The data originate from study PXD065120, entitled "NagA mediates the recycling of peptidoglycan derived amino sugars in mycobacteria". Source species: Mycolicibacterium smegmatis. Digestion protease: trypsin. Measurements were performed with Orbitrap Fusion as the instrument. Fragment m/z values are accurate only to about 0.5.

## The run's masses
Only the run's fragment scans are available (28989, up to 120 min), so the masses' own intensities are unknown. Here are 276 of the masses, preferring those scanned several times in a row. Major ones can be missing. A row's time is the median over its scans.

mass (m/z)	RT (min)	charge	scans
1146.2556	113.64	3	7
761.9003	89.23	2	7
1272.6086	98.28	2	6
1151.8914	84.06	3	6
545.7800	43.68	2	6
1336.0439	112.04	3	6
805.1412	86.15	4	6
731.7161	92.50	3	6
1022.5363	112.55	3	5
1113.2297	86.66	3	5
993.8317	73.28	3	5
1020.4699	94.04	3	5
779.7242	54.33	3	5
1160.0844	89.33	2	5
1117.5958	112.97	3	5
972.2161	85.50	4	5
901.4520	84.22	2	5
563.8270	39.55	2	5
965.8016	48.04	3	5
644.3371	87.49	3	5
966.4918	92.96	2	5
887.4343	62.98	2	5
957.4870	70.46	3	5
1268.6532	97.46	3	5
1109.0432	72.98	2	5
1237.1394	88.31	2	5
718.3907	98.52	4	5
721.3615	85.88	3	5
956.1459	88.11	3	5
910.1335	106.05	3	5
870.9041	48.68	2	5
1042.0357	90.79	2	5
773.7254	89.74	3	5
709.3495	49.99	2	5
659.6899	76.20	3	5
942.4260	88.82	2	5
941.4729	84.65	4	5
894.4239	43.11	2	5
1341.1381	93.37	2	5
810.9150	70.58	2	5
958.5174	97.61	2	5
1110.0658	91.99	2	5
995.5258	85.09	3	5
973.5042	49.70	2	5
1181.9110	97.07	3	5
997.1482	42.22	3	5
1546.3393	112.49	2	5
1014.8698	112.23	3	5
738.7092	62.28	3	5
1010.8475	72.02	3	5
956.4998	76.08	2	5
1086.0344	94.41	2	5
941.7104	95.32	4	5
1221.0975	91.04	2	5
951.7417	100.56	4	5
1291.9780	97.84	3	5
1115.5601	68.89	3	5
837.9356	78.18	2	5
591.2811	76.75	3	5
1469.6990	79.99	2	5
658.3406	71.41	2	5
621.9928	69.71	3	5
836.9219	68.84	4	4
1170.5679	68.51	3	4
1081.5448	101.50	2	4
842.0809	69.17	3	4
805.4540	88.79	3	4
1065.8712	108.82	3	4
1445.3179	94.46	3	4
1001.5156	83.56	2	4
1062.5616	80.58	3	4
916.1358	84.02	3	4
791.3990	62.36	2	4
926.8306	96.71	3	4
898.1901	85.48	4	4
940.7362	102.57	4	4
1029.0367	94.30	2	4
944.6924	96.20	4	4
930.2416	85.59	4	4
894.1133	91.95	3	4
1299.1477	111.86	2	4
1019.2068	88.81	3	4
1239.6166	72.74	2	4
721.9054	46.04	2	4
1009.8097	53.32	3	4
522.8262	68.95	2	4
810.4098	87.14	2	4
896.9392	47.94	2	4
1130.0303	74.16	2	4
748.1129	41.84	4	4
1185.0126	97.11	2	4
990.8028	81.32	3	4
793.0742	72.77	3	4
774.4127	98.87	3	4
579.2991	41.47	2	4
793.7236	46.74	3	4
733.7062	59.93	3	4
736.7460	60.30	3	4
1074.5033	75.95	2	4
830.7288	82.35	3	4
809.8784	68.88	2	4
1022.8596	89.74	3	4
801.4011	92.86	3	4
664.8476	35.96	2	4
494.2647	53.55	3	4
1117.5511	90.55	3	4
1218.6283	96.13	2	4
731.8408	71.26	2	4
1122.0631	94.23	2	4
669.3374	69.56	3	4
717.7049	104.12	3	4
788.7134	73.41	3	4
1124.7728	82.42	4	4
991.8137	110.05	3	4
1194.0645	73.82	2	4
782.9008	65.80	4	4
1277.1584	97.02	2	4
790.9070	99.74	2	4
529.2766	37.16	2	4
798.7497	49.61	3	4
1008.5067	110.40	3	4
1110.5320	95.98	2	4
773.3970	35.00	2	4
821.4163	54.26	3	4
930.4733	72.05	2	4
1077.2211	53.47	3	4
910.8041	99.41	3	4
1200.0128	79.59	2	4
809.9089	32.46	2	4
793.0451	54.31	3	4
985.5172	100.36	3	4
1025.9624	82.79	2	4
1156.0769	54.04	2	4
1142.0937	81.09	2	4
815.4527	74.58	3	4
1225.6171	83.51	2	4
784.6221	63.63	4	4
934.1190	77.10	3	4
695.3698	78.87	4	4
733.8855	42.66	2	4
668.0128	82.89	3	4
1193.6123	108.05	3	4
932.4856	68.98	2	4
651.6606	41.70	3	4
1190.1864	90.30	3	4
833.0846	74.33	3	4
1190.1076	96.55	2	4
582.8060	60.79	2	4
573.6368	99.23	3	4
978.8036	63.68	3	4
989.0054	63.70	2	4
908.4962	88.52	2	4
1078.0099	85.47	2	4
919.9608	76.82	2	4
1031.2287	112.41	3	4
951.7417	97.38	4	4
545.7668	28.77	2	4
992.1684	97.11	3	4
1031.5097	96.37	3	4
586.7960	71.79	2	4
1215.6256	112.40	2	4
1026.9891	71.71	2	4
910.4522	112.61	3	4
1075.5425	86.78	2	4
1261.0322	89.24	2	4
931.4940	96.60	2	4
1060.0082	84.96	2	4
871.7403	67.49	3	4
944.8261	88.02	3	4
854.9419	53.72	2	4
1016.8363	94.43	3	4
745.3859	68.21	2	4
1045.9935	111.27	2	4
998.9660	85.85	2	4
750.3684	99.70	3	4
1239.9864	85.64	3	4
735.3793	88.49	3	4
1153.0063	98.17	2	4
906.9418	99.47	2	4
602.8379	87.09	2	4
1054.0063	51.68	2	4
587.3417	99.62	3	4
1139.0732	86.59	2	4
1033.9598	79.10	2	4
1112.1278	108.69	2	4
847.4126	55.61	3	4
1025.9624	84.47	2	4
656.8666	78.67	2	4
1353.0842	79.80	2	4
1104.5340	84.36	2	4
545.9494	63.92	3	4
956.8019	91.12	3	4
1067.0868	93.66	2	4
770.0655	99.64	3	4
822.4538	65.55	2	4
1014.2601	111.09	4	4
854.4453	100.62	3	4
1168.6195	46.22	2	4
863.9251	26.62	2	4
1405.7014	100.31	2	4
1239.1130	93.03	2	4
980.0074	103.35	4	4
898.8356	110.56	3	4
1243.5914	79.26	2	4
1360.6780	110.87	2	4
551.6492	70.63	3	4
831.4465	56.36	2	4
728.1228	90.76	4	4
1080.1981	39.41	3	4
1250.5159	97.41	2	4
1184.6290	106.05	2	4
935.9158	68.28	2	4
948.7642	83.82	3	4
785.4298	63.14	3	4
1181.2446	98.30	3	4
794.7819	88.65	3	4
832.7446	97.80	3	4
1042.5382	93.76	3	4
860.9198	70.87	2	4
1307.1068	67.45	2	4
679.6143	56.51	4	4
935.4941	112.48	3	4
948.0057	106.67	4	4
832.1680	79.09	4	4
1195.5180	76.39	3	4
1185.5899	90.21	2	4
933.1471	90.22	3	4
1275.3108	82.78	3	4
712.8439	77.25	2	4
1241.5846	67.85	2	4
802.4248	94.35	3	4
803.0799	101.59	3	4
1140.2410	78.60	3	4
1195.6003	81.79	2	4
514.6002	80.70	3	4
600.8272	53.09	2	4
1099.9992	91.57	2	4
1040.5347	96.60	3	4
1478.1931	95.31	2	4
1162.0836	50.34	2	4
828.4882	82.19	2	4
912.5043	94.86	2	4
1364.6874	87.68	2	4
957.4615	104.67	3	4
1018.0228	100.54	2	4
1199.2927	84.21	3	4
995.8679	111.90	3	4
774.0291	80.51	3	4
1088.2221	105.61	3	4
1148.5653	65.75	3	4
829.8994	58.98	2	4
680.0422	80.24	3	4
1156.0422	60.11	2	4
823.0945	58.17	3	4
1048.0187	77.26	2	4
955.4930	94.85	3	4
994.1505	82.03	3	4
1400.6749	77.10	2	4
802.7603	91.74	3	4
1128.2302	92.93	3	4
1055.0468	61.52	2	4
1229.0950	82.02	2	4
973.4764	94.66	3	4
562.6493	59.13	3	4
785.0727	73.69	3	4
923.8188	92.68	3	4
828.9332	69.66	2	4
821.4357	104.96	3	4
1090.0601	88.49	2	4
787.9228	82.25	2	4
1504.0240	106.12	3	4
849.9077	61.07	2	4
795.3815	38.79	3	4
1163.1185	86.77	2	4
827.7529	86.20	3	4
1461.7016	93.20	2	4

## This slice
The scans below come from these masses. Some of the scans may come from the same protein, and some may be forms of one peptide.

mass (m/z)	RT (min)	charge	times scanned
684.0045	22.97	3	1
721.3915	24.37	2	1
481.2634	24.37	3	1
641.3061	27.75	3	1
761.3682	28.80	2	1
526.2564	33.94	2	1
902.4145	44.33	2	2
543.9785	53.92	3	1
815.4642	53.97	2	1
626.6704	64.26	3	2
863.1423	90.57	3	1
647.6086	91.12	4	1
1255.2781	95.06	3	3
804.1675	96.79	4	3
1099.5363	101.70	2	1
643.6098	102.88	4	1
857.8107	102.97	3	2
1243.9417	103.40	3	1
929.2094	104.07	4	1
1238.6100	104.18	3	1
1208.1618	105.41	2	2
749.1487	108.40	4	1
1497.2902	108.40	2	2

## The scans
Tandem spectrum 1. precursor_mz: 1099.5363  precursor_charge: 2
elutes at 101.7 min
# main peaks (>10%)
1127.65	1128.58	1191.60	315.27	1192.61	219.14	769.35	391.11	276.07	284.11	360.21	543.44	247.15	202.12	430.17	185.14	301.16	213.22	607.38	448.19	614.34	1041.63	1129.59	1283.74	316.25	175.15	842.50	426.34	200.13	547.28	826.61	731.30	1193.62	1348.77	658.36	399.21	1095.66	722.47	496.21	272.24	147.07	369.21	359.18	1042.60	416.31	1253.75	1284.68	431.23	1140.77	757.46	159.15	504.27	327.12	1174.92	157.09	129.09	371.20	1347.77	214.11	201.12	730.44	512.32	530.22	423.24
Explained peaks: 157.09 = y1-H2O, 175.15 = y1, 185.14 = a2, 213.22 = b2, 360.21 = b3, 423.24 = y3, 607.38 = y5, 722.47 = y6, 1191.60 = y10, 1192.61 = y10 M+1, 1347.77 = y12
Sequences that fit:
  VIM[Oxidation]QDFTGVPC[Carbamidomethyl]IVDLATM[Oxidation]R	0.90

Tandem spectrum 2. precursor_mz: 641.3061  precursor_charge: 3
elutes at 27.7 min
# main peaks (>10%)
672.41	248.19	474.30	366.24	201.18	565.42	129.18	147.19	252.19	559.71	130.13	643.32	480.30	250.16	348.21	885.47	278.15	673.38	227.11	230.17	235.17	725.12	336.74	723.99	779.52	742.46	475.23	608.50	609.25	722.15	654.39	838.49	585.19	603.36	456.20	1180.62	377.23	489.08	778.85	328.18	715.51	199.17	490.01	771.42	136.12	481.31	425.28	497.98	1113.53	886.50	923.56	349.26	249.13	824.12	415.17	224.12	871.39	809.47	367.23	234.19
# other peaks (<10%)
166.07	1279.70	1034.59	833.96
Explained peaks: 129.18 = y1-H2O, 136.12 = immonium Y, 147.19 = y1, 201.18 = a2, 230.17 = y2-H2O, 248.19 = y2, 336.74 = y6²⁺, 348.21 = b3-H2O, 366.24 = b3, 367.23 = b3 M+1, 377.23 = y3, 474.30 = y4, 475.23 = y4 M+1, 480.30 = b4, 481.31 = b4 M+1, 565.42 = y14³⁺, 643.32 = b5, 654.39 = y6-H2O, 672.41 = y6, 673.38 = y6 M+1, 722.15 = y12²⁺, 725.12 = b12²⁺, 742.46 = b6, 778.85 = y13²⁺, 809.47 = y7, 871.39 = b7, 923.56 = y8, 1113.53 = b9, 1180.62 = y10, 1279.70 = y11
Sequences that fit:
  DIHNYVEQNHPTPETK	0.99

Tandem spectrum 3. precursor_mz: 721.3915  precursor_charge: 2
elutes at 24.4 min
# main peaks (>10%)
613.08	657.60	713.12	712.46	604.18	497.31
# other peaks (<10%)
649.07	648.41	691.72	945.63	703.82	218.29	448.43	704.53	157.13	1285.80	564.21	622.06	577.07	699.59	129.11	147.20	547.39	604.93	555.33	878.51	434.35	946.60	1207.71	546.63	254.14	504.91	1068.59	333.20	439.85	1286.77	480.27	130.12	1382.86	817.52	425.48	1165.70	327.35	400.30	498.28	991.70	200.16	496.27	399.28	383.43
Explained peaks: 147.20 = y1, 218.29 = y2, 254.14 = b2, 333.20 = y3, 434.35 = y4, 448.43 = b7²⁺, 480.27 = b4-NH3, 497.31 = b4, 498.28 = b4 M+1, 504.91 = b8²⁺, 547.39 = y5, 604.18 = b10-H2O²⁺, 613.08 = b10²⁺, 648.41 = b11²⁺, 712.46 = parent-H2O²⁺, 878.51 = b7-NH3, 945.63 = y8, 946.60 = y8 M+1, 1207.71 = b10-NH3, 1285.80 = y11, 1286.77 = y11 M+1
Sequences that fit:
  RPQDRIELTDAK	0.99

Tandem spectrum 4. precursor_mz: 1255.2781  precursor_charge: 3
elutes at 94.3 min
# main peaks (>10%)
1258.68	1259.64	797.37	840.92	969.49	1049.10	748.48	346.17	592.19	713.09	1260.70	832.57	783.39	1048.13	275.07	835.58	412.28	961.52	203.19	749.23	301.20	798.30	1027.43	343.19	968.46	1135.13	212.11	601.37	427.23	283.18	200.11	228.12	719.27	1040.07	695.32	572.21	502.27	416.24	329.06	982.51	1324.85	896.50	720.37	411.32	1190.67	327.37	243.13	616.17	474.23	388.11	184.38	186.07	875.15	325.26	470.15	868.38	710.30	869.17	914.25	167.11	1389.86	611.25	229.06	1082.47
Explained peaks: 203.19 = a2, 228.12 = y2-H2O, 343.19 = y3, 346.17 = b3, 427.23 = y4-NH3, 474.23 = b5, 713.09 = b13²⁺, 719.27 = y6, 748.48 = b14²⁺, 832.57 = y7, 835.58 = y15²⁺, 961.52 = y8, 1027.43 = b10-H2O, 1048.13 = b19²⁺, 1135.13 = y20²⁺, 1258.68 = y11, 1259.64 = y11 M+1
Sequences that fit:
  TEDGANITKDHIEAIANWDPNAEPSIEIQFTPAR	0.90

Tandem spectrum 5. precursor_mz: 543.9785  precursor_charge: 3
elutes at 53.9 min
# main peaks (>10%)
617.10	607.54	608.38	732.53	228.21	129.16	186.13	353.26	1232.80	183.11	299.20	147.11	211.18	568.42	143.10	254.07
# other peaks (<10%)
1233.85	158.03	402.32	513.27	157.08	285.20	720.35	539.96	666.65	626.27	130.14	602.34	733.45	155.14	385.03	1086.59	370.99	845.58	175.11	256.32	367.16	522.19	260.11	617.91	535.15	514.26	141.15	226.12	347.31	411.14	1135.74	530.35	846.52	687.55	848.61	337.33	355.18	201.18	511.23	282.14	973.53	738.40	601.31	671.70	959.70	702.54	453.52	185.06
Explained peaks: 129.16 = y1-H2O, 147.11 = y1, 211.18 = b2-NH3, 228.21 = b2, 260.11 = y2, 282.14 = b3-NH3, 299.20 = b3, 347.31 = y3, 539.96 = y9²⁺, 568.42 = y10²⁺, 607.54 = y5, 617.10 = y11²⁺, 666.65 = y12²⁺, 720.35 = y6, 848.61 = y7, 1135.74 = y10, 1232.80 = y11, 1233.85 = y11 M+1
Sequences that fit:
  LNAVPGTEKLPYSLK	0.99

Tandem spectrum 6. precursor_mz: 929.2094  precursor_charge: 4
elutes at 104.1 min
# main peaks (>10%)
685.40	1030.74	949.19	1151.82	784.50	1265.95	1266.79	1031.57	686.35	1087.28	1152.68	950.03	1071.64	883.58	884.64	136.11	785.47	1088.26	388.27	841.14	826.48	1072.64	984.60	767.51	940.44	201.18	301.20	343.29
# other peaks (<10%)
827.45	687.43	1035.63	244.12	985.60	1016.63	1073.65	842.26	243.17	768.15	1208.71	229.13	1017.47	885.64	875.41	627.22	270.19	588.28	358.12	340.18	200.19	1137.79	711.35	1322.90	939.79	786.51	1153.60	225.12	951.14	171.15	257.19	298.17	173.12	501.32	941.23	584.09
Explained peaks: 136.11 = immonium Y, 200.19 = b2, 229.13 = a3, 244.12 = y2, 257.19 = b3, 301.20 = y3, 343.29 = y7²⁺, 388.27 = y4, 501.32 = y5, 588.28 = y6, 685.40 = y7, 686.35 = y7 M+1, 711.35 = b6, 767.51 = y8-NH3 or b13²⁺, 768.15 = b19³⁺, 784.50 = y8, 785.47 = y8 M+1, 826.48 = b7, 827.45 = b7 M+1, 841.14 = b14²⁺, 883.58 = y9, 884.64 = b15²⁺, 949.19 = b16²⁺, 984.60 = y10, 985.60 = y10 M+1, 1030.74 = b17²⁺, 1071.64 = y11, 1072.64 = y11 M+1, 1087.28 = b18²⁺, 1151.82 = b19²⁺, 1265.95 = b21²⁺, 1322.90 = y24-H2O²⁺
Sequences that fit:
  AQGMWHDPEREPVFSEYLELDLSTVVPSISGPK	0.99

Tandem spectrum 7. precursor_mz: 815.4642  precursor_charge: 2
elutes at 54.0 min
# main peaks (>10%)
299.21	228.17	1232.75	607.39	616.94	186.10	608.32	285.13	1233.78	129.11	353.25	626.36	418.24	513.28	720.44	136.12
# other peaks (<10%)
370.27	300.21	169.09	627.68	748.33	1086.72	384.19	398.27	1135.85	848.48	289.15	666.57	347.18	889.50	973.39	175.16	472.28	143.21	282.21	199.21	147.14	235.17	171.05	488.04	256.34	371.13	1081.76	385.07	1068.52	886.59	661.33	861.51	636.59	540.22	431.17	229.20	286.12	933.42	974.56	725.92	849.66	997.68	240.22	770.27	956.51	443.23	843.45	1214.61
Same neutral mass as scan 5, in a different charge state and at about the same time. The peaks in common include scan 5's y1, y3, y5, y6, y7, y11, y11²⁺ and y12²⁺.
Explained peaks: 129.11 = y1-H2O, 136.12 = immonium Y, 147.14 = y1, 228.17 = b2, 282.21 = b3-NH3, 299.21 = b3, 347.18 = y3, 370.27 = a4, 398.27 = b4, 607.39 = y5, 608.32 = y5 M+1, 616.94 = y11²⁺, 666.57 = y12²⁺, 720.44 = y6, 848.48 = y7, 849.66 = y7 M+1, 1232.75 = y11, 1233.78 = y11 M+1
Sequences that fit:
  LNAVPGTEKLPYSLK	0.99

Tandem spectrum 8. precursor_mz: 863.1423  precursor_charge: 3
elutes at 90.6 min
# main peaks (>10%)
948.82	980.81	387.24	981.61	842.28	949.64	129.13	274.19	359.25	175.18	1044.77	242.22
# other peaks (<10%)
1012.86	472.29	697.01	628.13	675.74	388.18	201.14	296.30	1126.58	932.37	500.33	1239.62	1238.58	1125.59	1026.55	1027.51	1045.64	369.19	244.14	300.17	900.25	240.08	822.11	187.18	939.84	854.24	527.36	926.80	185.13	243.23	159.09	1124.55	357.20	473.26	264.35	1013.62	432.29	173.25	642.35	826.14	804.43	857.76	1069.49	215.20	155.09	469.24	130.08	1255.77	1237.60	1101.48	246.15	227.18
Explained peaks: 173.25 = a2, 175.18 = y1, 201.14 = b2, 240.08 = b3-H2O, 296.30 = y4²⁺, 359.25 = a4, 369.19 = b4-H2O, 387.24 = b4, 388.18 = b4 M+1, 472.29 = a5, 500.33 = b5, 527.36 = b11²⁺, 697.01 = y19³⁺, 854.24 = y15²⁺, 980.81 = y18²⁺, 1044.77 = y19²⁺
Sequences that fit:
  LSGEIKPGVTATDVVLTVTDM[Oxidation]LRR	0.90

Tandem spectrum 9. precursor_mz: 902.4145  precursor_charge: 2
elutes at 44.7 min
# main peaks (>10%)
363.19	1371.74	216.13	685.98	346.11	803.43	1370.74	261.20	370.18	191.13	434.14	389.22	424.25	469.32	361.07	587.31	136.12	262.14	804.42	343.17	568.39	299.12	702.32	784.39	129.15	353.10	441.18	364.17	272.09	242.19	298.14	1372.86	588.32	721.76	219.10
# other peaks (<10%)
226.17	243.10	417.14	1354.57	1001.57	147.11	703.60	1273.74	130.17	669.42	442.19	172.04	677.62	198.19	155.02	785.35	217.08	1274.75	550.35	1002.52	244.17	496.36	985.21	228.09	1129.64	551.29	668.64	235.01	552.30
Explained peaks: 129.15 = y1-H2O, 136.12 = immonium Y, 147.11 = y1, 198.19 = b2-H2O, 216.13 = b2, 261.20 = y2, 346.11 = b3-NH3, 363.19 = b3, 364.17 = b3 M+1, 417.14 = b4-NH3, 424.25 = y3, 434.14 = b4, 587.31 = y4, 588.32 = b6, 685.98 = y12²⁺, 702.32 = y5, 803.43 = y6, 804.42 = y6 M+1, 1001.57 = y8, 1002.52 = y8 M+1, 1129.64 = y9, 1273.74 = y11, 1274.75 = y11 M+1, 1370.74 = y12
Sequences that fit:
  TNM[Oxidation]APGSQVVTDYYNK	0.99

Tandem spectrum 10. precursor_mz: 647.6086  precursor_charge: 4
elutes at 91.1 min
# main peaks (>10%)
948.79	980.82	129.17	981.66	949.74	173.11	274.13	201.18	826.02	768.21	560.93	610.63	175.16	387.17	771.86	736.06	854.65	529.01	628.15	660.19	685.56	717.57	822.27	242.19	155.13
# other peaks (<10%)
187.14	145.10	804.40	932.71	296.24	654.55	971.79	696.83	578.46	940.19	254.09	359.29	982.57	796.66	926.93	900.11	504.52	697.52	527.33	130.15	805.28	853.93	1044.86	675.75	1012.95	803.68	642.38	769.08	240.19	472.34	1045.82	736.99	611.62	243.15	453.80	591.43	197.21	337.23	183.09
Same neutral mass as scan 8, in a different charge state. Shared peaks include that scan's b4, b11²⁺, y1, y4²⁺, y15²⁺, y18²⁺, y19²⁺ and y19³⁺.
Explained peaks: 173.11 = a2, 175.16 = y1, 183.09 = b2-H2O, 201.18 = b2, 240.19 = b3-H2O, 296.24 = y4²⁺, 387.17 = b4, 453.80 = y7²⁺, 504.52 = y8²⁺, 527.33 = b11²⁺, 560.93 = y9²⁺, 591.43 = y4, 610.63 = y10²⁺, 660.19 = y11²⁺, 696.83 = y19³⁺, 717.57 = y12²⁺, 768.21 = y13²⁺, 796.66 = y22³⁺, 803.68 = y14²⁺, 853.93 = y15²⁺, 980.82 = y18²⁺, 1044.86 = y19²⁺
Sequences that fit:
  LSGEIKPGVTATDVVLTVTDM[Oxidation]LRR	0.99

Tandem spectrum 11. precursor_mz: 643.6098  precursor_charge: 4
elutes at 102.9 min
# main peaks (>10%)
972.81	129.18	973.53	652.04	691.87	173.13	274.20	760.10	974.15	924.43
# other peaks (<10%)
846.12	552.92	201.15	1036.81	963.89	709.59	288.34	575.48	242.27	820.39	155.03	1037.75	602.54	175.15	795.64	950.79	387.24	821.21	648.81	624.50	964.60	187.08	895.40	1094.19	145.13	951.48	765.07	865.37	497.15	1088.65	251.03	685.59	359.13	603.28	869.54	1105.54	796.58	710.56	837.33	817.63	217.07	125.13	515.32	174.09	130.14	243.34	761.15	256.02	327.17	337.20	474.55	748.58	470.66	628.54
Against scan 8, this peptide measures about 15.99 Da lighter. The peaks in common include scan 8's b2, b4 and y1. Moved by the same mass, divided by the ion's charge: that scan's y4²⁺ to 288.34, y15²⁺ to 846.12, y18²⁺ to 972.81, y19²⁺ to 1036.81, y19³⁺ to 691.87.
Explained peaks: 173.13 = a2, 175.15 = y1, 201.15 = b2, 288.34 = y4²⁺, 387.24 = b4, 552.92 = y9²⁺, 575.48 = y4, 602.54 = y10²⁺, 652.04 = y11²⁺, 691.87 = y19³⁺, 709.59 = y12²⁺, 760.10 = y13²⁺, 795.64 = y14²⁺, 846.12 = y15²⁺, 924.43 = y17²⁺, 963.89 = y18-H2O²⁺ or y18-NH3²⁺, 964.60 = b10-H2O, 972.81 = y18²⁺, 973.53 = y8-H2O, 1036.81 = y19²⁺
Sequences that fit:
  LSGEIKPGVTATDVVLTVTDMLRR	0.99

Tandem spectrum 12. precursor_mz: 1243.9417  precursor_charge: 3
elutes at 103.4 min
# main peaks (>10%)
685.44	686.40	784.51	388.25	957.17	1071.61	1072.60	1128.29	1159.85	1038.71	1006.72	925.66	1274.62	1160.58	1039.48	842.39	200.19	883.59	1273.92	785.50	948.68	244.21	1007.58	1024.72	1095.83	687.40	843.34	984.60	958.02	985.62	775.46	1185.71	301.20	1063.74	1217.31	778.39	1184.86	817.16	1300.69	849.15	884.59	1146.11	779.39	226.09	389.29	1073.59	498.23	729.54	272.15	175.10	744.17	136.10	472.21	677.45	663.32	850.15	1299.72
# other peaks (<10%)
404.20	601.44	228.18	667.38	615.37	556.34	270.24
Compared with scan 6, the neutral mass is about 15.99 Da heavier. The peaks in common include scan 6's y2, y3, y4, y7, y8, y9, y10 and y11. Shifted by that mass, divided by the ion's charge: that scan's b7 to 842.39, b14²⁺ to 849.15, b16²⁺ to 957.17, b17²⁺ to 1038.71, b19²⁺ to 1159.85.
Explained peaks: 136.10 = immonium Y, 200.19 = b2, 244.21 = y2, 301.20 = y3, 388.25 = y4, 389.29 = y4 M+1, 404.20 = b4, 667.38 = y7-H2O, 677.45 = b11²⁺, 685.44 = y7, 686.40 = y7 M+1, 775.46 = b13²⁺, 784.51 = y8, 785.50 = y8 M+1, 842.39 = b7, 849.15 = b14²⁺, 883.59 = y9, 884.59 = y9 M+1, 957.17 = b16²⁺, 984.60 = y10, 1038.71 = b17²⁺, 1071.61 = y11, 1159.85 = b19²⁺, 1184.86 = y12, 1273.92 = b21²⁺, 1299.72 = y13
Sequences that fit:
  AQGM[Oxidation]WHDPEREPVFSEYLELDLSTVVPSISGPK	0.99

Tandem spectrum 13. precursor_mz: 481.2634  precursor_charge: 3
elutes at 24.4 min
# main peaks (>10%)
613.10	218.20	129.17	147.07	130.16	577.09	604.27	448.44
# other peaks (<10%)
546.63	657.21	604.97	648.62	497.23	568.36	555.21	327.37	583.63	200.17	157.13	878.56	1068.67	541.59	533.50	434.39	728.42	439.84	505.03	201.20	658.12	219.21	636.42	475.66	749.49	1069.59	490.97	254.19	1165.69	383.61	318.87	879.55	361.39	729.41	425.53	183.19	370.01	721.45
The same neutral mass as scan 3, at another charge and at about the same time. Recurring here: that scan's b4, b7²⁺, b8²⁺, b10²⁺, b11²⁺, y1, y2 and y4.
Explained peaks: 129.17 = a1 or y1-H2O, 147.07 = y1, 200.17 = y2-H2O, 218.20 = y2, 254.19 = b2, 327.37 = b5²⁺, 434.39 = y4, 448.44 = b7²⁺, 497.23 = b4, 505.03 = b8²⁺, 555.21 = b9²⁺, 604.27 = b10-NH3²⁺ or b10-H2O²⁺, 613.10 = b10²⁺, 636.42 = b5-NH3, 648.62 = b11²⁺
Sequences that fit:
  RPQDRIELTDAK	0.99

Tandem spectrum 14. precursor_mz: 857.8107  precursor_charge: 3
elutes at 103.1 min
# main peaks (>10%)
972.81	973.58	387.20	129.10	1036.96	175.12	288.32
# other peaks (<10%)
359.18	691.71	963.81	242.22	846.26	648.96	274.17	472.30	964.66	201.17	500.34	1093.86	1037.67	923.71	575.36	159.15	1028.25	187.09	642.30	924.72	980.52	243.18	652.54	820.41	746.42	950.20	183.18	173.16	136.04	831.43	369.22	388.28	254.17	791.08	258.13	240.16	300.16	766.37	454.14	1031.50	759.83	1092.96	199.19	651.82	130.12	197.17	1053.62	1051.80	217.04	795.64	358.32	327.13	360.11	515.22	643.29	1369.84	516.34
Same neutral mass as scan 11, in a different charge state and at about the same time. The peaks in common include scan 11's y1, y4, y4²⁺, y14²⁺, y15²⁺, y18²⁺, y19²⁺ and y19³⁺.
Explained peaks: 173.16 = a2, 175.12 = y1, 183.18 = b2-H2O, 201.17 = b2, 240.16 = b3-H2O, 258.13 = b3, 288.32 = y4²⁺, 359.18 = a4, 369.22 = b4-H2O, 387.20 = b4, 388.28 = b4 M+1, 472.30 = a5, 500.34 = b5, 575.36 = y4, 691.71 = y19³⁺, 795.64 = y14²⁺, 846.26 = y15²⁺, 963.81 = y18-H2O²⁺, 972.81 = y18²⁺, 1036.96 = y19²⁺, 1053.62 = b11
Sequences that fit:
  LSGEIKPGVTATDVVLTVTDMLRR	0.99

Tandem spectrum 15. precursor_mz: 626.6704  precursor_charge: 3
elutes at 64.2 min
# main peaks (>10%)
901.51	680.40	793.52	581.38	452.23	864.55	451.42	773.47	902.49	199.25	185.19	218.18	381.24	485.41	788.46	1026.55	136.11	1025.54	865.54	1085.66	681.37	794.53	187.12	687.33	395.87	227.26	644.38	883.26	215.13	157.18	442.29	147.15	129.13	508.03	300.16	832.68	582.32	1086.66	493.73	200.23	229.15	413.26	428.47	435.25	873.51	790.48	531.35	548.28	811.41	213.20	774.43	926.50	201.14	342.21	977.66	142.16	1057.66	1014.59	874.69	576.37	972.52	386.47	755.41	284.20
Explained peaks: 129.13 = y1-H2O, 136.11 = immonium Y, 147.15 = y1, 187.12 = a2, 215.13 = b2, 218.18 = y2, 381.24 = y3, 428.47 = b4, 435.25 = y4-NH3, 442.29 = b8-H2O²⁺, 451.42 = b8²⁺, 452.23 = y4, 508.03 = b9²⁺, 581.38 = y5, 582.32 = y5 M+1, 644.38 = b6, 680.40 = y6, 681.37 = y6 M+1, 755.41 = b7-H2O, 773.47 = b7, 774.43 = b7 M+1, 793.52 = y7, 794.53 = y7 M+1, 832.68 = y15²⁺, 864.55 = y8, 865.54 = y8 M+1, 883.26 = y16²⁺, 901.51 = b8, 902.49 = b8 M+1, 977.66 = y9, 1014.59 = b9, 1085.66 = b10, 1086.66 = b10 M+1
Sequences that fit:
  LTGRTDEQLALVEAYAK	0.99

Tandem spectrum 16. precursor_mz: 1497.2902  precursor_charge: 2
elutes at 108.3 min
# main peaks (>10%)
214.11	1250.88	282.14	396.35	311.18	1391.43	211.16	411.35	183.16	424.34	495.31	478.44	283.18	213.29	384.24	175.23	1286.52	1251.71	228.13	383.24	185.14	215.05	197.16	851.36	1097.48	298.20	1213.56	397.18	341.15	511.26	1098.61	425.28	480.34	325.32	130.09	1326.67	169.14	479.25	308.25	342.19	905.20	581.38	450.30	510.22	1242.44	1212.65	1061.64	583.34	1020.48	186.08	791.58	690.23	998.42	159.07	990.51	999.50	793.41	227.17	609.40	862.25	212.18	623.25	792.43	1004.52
Explained peaks: 175.23 = y1, 197.16 = b2-NH3, 214.11 = b2, 311.18 = b3, 396.35 = a4, 424.34 = b4, 478.44 = b5-NH3, 495.31 = b5, 609.40 = y5, 851.36 = y8, 998.42 = y9, 1004.52 = b10, 1097.48 = y10, 1212.65 = y11
Sequences that fit:
  VNPLAPAELVIDHSVILDVFGNASAFER	0.90

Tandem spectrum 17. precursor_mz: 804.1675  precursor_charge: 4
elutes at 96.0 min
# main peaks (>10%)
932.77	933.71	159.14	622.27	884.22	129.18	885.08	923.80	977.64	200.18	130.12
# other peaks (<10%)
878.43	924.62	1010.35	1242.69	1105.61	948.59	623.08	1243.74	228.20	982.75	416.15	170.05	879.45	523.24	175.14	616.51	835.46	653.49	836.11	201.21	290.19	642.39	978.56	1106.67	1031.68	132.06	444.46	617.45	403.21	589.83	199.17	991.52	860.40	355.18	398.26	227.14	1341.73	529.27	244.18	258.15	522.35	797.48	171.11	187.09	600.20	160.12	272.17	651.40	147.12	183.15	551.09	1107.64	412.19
Explained peaks: 159.14 = immonium W, 175.14 = y1, 228.20 = y2-H2O, 244.18 = b2, 355.18 = b3-NH3, 412.19 = b4-NH3, 522.35 = y4, 622.27 = y17³⁺ or y10²⁺, 651.40 = y5, 835.46 = y15²⁺, 878.43 = y7, 884.22 = y16²⁺, 932.77 = y17²⁺, 977.64 = y8, 978.56 = y8 M+1, 1010.35 = y28³⁺, 1031.68 = y19²⁺, 1105.61 = y9, 1106.67 = y9 M+1, 1242.69 = y10, 1243.74 = y10 M+1, 1341.73 = y11
Sequences that fit:
  WGQGAFDDFKVVPPGTGIVHQVNIEYLAR	0.99

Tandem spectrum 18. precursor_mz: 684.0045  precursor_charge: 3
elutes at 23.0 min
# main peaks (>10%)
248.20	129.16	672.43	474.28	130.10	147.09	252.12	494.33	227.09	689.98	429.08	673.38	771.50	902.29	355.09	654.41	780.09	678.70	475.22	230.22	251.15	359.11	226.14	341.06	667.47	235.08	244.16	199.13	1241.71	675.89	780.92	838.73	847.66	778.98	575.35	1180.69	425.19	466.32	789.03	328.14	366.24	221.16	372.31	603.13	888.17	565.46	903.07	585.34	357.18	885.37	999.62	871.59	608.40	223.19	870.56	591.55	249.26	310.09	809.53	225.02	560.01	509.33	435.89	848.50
Compared with scan 2, this peptide measures about 128.10 Da heavier. Recurring here: scan 2's y1, y2, y4, y6, y7, y10, y13²⁺ and y14³⁺. Shifted by that mass: scan 2's b3 to 494.33 (b4 here), b4 to 608.40 (b5 here), b5 to 771.50 (b6 here), b6 to 870.56 (b7 here), b7 to 999.62 (b8 here).
Explained peaks: 129.16 = y1-H2O, 147.09 = y1, 226.14 = b2-H2O, 227.09 = b2-NH3, 230.22 = y2-H2O, 244.16 = b2, 248.20 = y2, 357.18 = b3, 435.89 = b7²⁺, 466.32 = a4, 474.28 = y4, 475.22 = y4 M+1, 494.33 = b4, 565.46 = y14³⁺, 575.35 = y5, 608.40 = b5, 654.41 = y6-H2O, 672.43 = y6, 673.38 = y6 M+1, 689.98 = b11²⁺, 771.50 = b6, 778.98 = y13²⁺, 780.09 = b13-H2O²⁺, 789.03 = b13²⁺, 809.53 = y7, 847.66 = y14²⁺, 870.56 = b7, 902.29 = b15²⁺, 999.62 = b8, 1180.69 = y10, 1241.71 = b10
Sequences that fit:
  KDIHNYVEQNHPTPETK	0.99

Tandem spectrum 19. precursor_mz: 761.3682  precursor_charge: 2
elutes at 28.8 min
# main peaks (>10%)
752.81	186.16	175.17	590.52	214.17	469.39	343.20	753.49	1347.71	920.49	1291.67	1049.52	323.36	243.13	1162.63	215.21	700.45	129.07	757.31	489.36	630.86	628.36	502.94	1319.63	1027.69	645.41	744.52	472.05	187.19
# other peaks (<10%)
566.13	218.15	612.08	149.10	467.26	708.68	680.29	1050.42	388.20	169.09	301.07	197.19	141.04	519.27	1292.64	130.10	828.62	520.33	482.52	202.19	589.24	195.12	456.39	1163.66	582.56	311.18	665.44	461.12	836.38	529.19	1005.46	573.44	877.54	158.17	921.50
Explained peaks: 158.17 = y1-NH3, 175.17 = y1, 186.16 = a2, 197.19 = b2-NH3, 214.17 = b2, 343.20 = b3, 456.39 = b4, 469.39 = y7²⁺, 489.36 = y4, 590.52 = y9²⁺, 628.36 = y5-NH3, 645.41 = y5, 752.81 = parent-H2O²⁺, 757.31 = y6-NH3, 877.54 = b7, 920.49 = y7-NH3, 921.50 = y7-NH3 M+1, 1005.46 = a8, 1049.52 = y8-NH3, 1050.42 = y8-NH3 M+1, 1162.63 = y9-NH3, 1163.66 = y9-NH3 M+1, 1291.67 = y10-NH3, 1292.64 = y10-NH3 M+1, 1319.63 = a11, 1347.71 = b11
Sequences that fit:
  NVELEYERNAER	0.99

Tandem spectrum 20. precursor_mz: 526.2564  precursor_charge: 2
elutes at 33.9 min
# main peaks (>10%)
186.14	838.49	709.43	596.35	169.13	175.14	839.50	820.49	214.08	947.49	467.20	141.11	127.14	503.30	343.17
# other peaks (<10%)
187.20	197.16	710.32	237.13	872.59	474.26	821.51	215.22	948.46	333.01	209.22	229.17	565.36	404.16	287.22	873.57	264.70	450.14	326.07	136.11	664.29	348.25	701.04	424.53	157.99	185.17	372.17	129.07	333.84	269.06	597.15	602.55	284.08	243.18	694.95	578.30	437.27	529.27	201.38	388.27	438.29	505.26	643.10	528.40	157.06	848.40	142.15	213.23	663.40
Against scan 19, the neutral mass is about 470.22 Da lighter. Recurring here: scan 19's b2, b3 and y1.
Explained peaks: 136.11 = immonium Y, 157.06 = y1-H2O, 175.14 = y1, 186.14 = a2, 197.16 = b2-NH3, 214.08 = b2, 287.22 = y2-NH3, 326.07 = b3-NH3, 343.17 = b3, 450.14 = y3-NH3, 467.20 = y3, 578.30 = y4-H2O, 596.35 = y4, 597.15 = y4 M+1, 709.43 = y5, 710.32 = y5 M+1, 820.49 = y6-H2O, 838.49 = y6, 839.50 = y6 M+1
Sequences that fit:
  NVELEYER	0.99

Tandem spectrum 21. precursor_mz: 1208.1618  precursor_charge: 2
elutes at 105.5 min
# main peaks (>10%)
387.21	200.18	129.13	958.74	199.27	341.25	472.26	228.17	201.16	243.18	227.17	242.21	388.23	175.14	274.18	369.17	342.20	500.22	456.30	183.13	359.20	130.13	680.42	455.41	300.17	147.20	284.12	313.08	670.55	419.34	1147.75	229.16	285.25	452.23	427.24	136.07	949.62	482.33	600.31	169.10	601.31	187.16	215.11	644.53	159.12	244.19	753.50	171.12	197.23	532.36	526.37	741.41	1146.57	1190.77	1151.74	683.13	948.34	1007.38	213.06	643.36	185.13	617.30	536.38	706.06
Against scan 11, this peptide measures about 156.10 Da lighter. Recurring here: scan 11's b4 and y1. Shifted by that mass, divided by the ion's charge: scan 11's y4 to 419.34 (y3 here), y19²⁺ to 958.74 (y18²⁺ here).
Explained peaks: 175.14 = y1, 183.13 = b2-H2O, 359.20 = a4, 369.17 = b4-H2O, 387.21 = b4, 388.23 = b4 M+1, 419.34 = y3, 472.26 = a5, 482.33 = b5-H2O, 500.22 = b5, 600.31 = a6, 617.30 = y5-H2O, 948.34 = y8, 958.74 = y18²⁺, 1146.57 = y10, 1151.74 = y22²⁺
Sequences that fit:
  LSGEIKPGVTATDVVLTVTDMLR	0.90

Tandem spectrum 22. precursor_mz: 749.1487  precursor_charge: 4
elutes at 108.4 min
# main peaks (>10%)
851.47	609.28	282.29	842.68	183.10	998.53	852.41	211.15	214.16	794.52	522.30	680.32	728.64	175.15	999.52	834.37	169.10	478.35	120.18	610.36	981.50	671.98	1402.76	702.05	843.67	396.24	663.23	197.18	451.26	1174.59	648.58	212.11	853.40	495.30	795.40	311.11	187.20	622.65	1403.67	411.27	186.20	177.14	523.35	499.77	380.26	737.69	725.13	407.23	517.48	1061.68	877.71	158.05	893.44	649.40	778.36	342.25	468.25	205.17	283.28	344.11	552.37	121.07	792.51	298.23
The same neutral mass as scan 16, at another charge and at about the same time. Shared peaks include scan 16's b2, b3, b5, y1, y5, y8 and y9.
Explained peaks: 120.18 = immonium F, 158.05 = y1-NH3, 175.15 = y1, 186.20 = a2, 197.18 = b2-NH3, 214.16 = b2, 311.11 = b3, 407.23 = b4-NH3, 451.26 = y3, 495.30 = b5, 499.77 = y9²⁺, 522.30 = y4, 523.35 = y4 M+1, 609.28 = y5, 610.36 = y5 M+1, 680.32 = y6, 778.36 = b15²⁺, 792.51 = b8, 794.52 = y7, 795.40 = y7 M+1, 851.47 = y8, 852.41 = y8 M+1, 981.50 = y9-NH3, 998.53 = y9, 999.52 = y9 M+1
Sequences that fit:
  VNPLAPAELVIDHSVILDVFGNASAFER	0.99

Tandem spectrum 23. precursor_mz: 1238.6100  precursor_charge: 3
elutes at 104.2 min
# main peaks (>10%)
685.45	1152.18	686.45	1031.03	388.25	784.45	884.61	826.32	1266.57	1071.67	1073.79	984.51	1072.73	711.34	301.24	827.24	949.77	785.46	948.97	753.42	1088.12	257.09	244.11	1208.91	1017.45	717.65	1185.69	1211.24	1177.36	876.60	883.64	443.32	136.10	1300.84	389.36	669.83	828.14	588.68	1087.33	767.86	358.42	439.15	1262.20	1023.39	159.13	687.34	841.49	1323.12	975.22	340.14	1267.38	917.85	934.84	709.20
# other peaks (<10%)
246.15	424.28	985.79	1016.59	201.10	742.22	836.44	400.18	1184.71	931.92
Same neutral mass as scan 6, in a different charge state and at about the same time. The peaks in common include that scan's y2, y3, y4, y7, y8, y9, y10 and y11.
Explained peaks: 136.10 = immonium Y, 159.13 = immonium W, 244.11 = y2, 257.09 = b3, 301.24 = y3, 388.25 = y4, 389.36 = y4 M+1, 685.45 = y7, 686.45 = y7 M+1, 711.34 = b6, 784.45 = y8, 785.46 = y8 M+1, 826.32 = b7, 827.24 = b7 M+1, 883.64 = y9, 884.61 = b15²⁺, 948.97 = b16²⁺, 984.51 = y10, 1017.45 = y19²⁺, 1071.67 = y11, 1087.33 = b18²⁺, 1184.71 = y12
Sequences that fit:
  AQGMWHDPEREPVFSEYLELDLSTVVPSISGPK	0.99

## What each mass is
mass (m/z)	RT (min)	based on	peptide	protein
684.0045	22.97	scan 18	KDIHNYVEQNHPTPETK	acnA
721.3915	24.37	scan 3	RPQDRIELTDAK	acnA
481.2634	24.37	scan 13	RPQDRIELTDAK	acnA
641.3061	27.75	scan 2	DIHNYVEQNHPTPETK	acnA
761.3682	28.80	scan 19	NVELEYERNAER	acnA
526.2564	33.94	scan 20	NVELEYER	acnA
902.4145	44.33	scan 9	TNM[Oxidation]APGSQVVTDYYNK	acnA
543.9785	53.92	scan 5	LNAVPGTEKLPYSLK	acnA
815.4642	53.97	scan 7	LNAVPGTEKLPYSLK	acnA
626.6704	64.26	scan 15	LTGRTDEQLALVEAYAK	acnA
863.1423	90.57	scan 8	LSGEIKPGVTATDVVLTVTDM[Oxidation]LRR	acnA
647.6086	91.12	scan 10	LSGEIKPGVTATDVVLTVTDM[Oxidation]LRR	acnA
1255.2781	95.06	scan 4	TEDGANITKDHIEAIANWDPNAEPSIEIQFTPAR	acnA
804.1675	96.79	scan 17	WGQGAFDDFKVVPPGTGIVHQVNIEYLAR	acnA
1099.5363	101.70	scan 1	VIM[Oxidation]QDFTGVPC[Carbamidomethyl]IVDLATM[Oxidation]R	acnA
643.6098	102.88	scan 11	LSGEIKPGVTATDVVLTVTDMLRR	acnA
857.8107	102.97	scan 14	LSGEIKPGVTATDVVLTVTDMLRR	acnA
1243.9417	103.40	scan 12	AQGM[Oxidation]WHDPEREPVFSEYLELDLSTVVPSISGPK	acnA
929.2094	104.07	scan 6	AQGMWHDPEREPVFSEYLELDLSTVVPSISGPK	acnA
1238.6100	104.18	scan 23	AQGMWHDPEREPVFSEYLELDLSTVVPSISGPK	acnA
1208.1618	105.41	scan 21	LSGEIKPGVTATDVVLTVTDMLR	acnA
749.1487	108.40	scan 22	VNPLAPAELVIDHSVILDVFGNASAFER	acnA
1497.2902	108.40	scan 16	VNPLAPAELVIDHSVILDVFGNASAFER	acnA

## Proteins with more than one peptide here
- Scans 1, 2, 3, 4, 5, 6, 7, 8, 9, 10, 11, 12, 13, 14, 15, 16, 17, 18, 19, 20, 21, 22 and 23: 15 peptides of Aconitate hydratase A (acnA, A0QX20). These scans cover residues 32-46, 55-107, 120-159, 165-193, 253-276, 328-389, 394-410 and 510-525 of its 943 residues.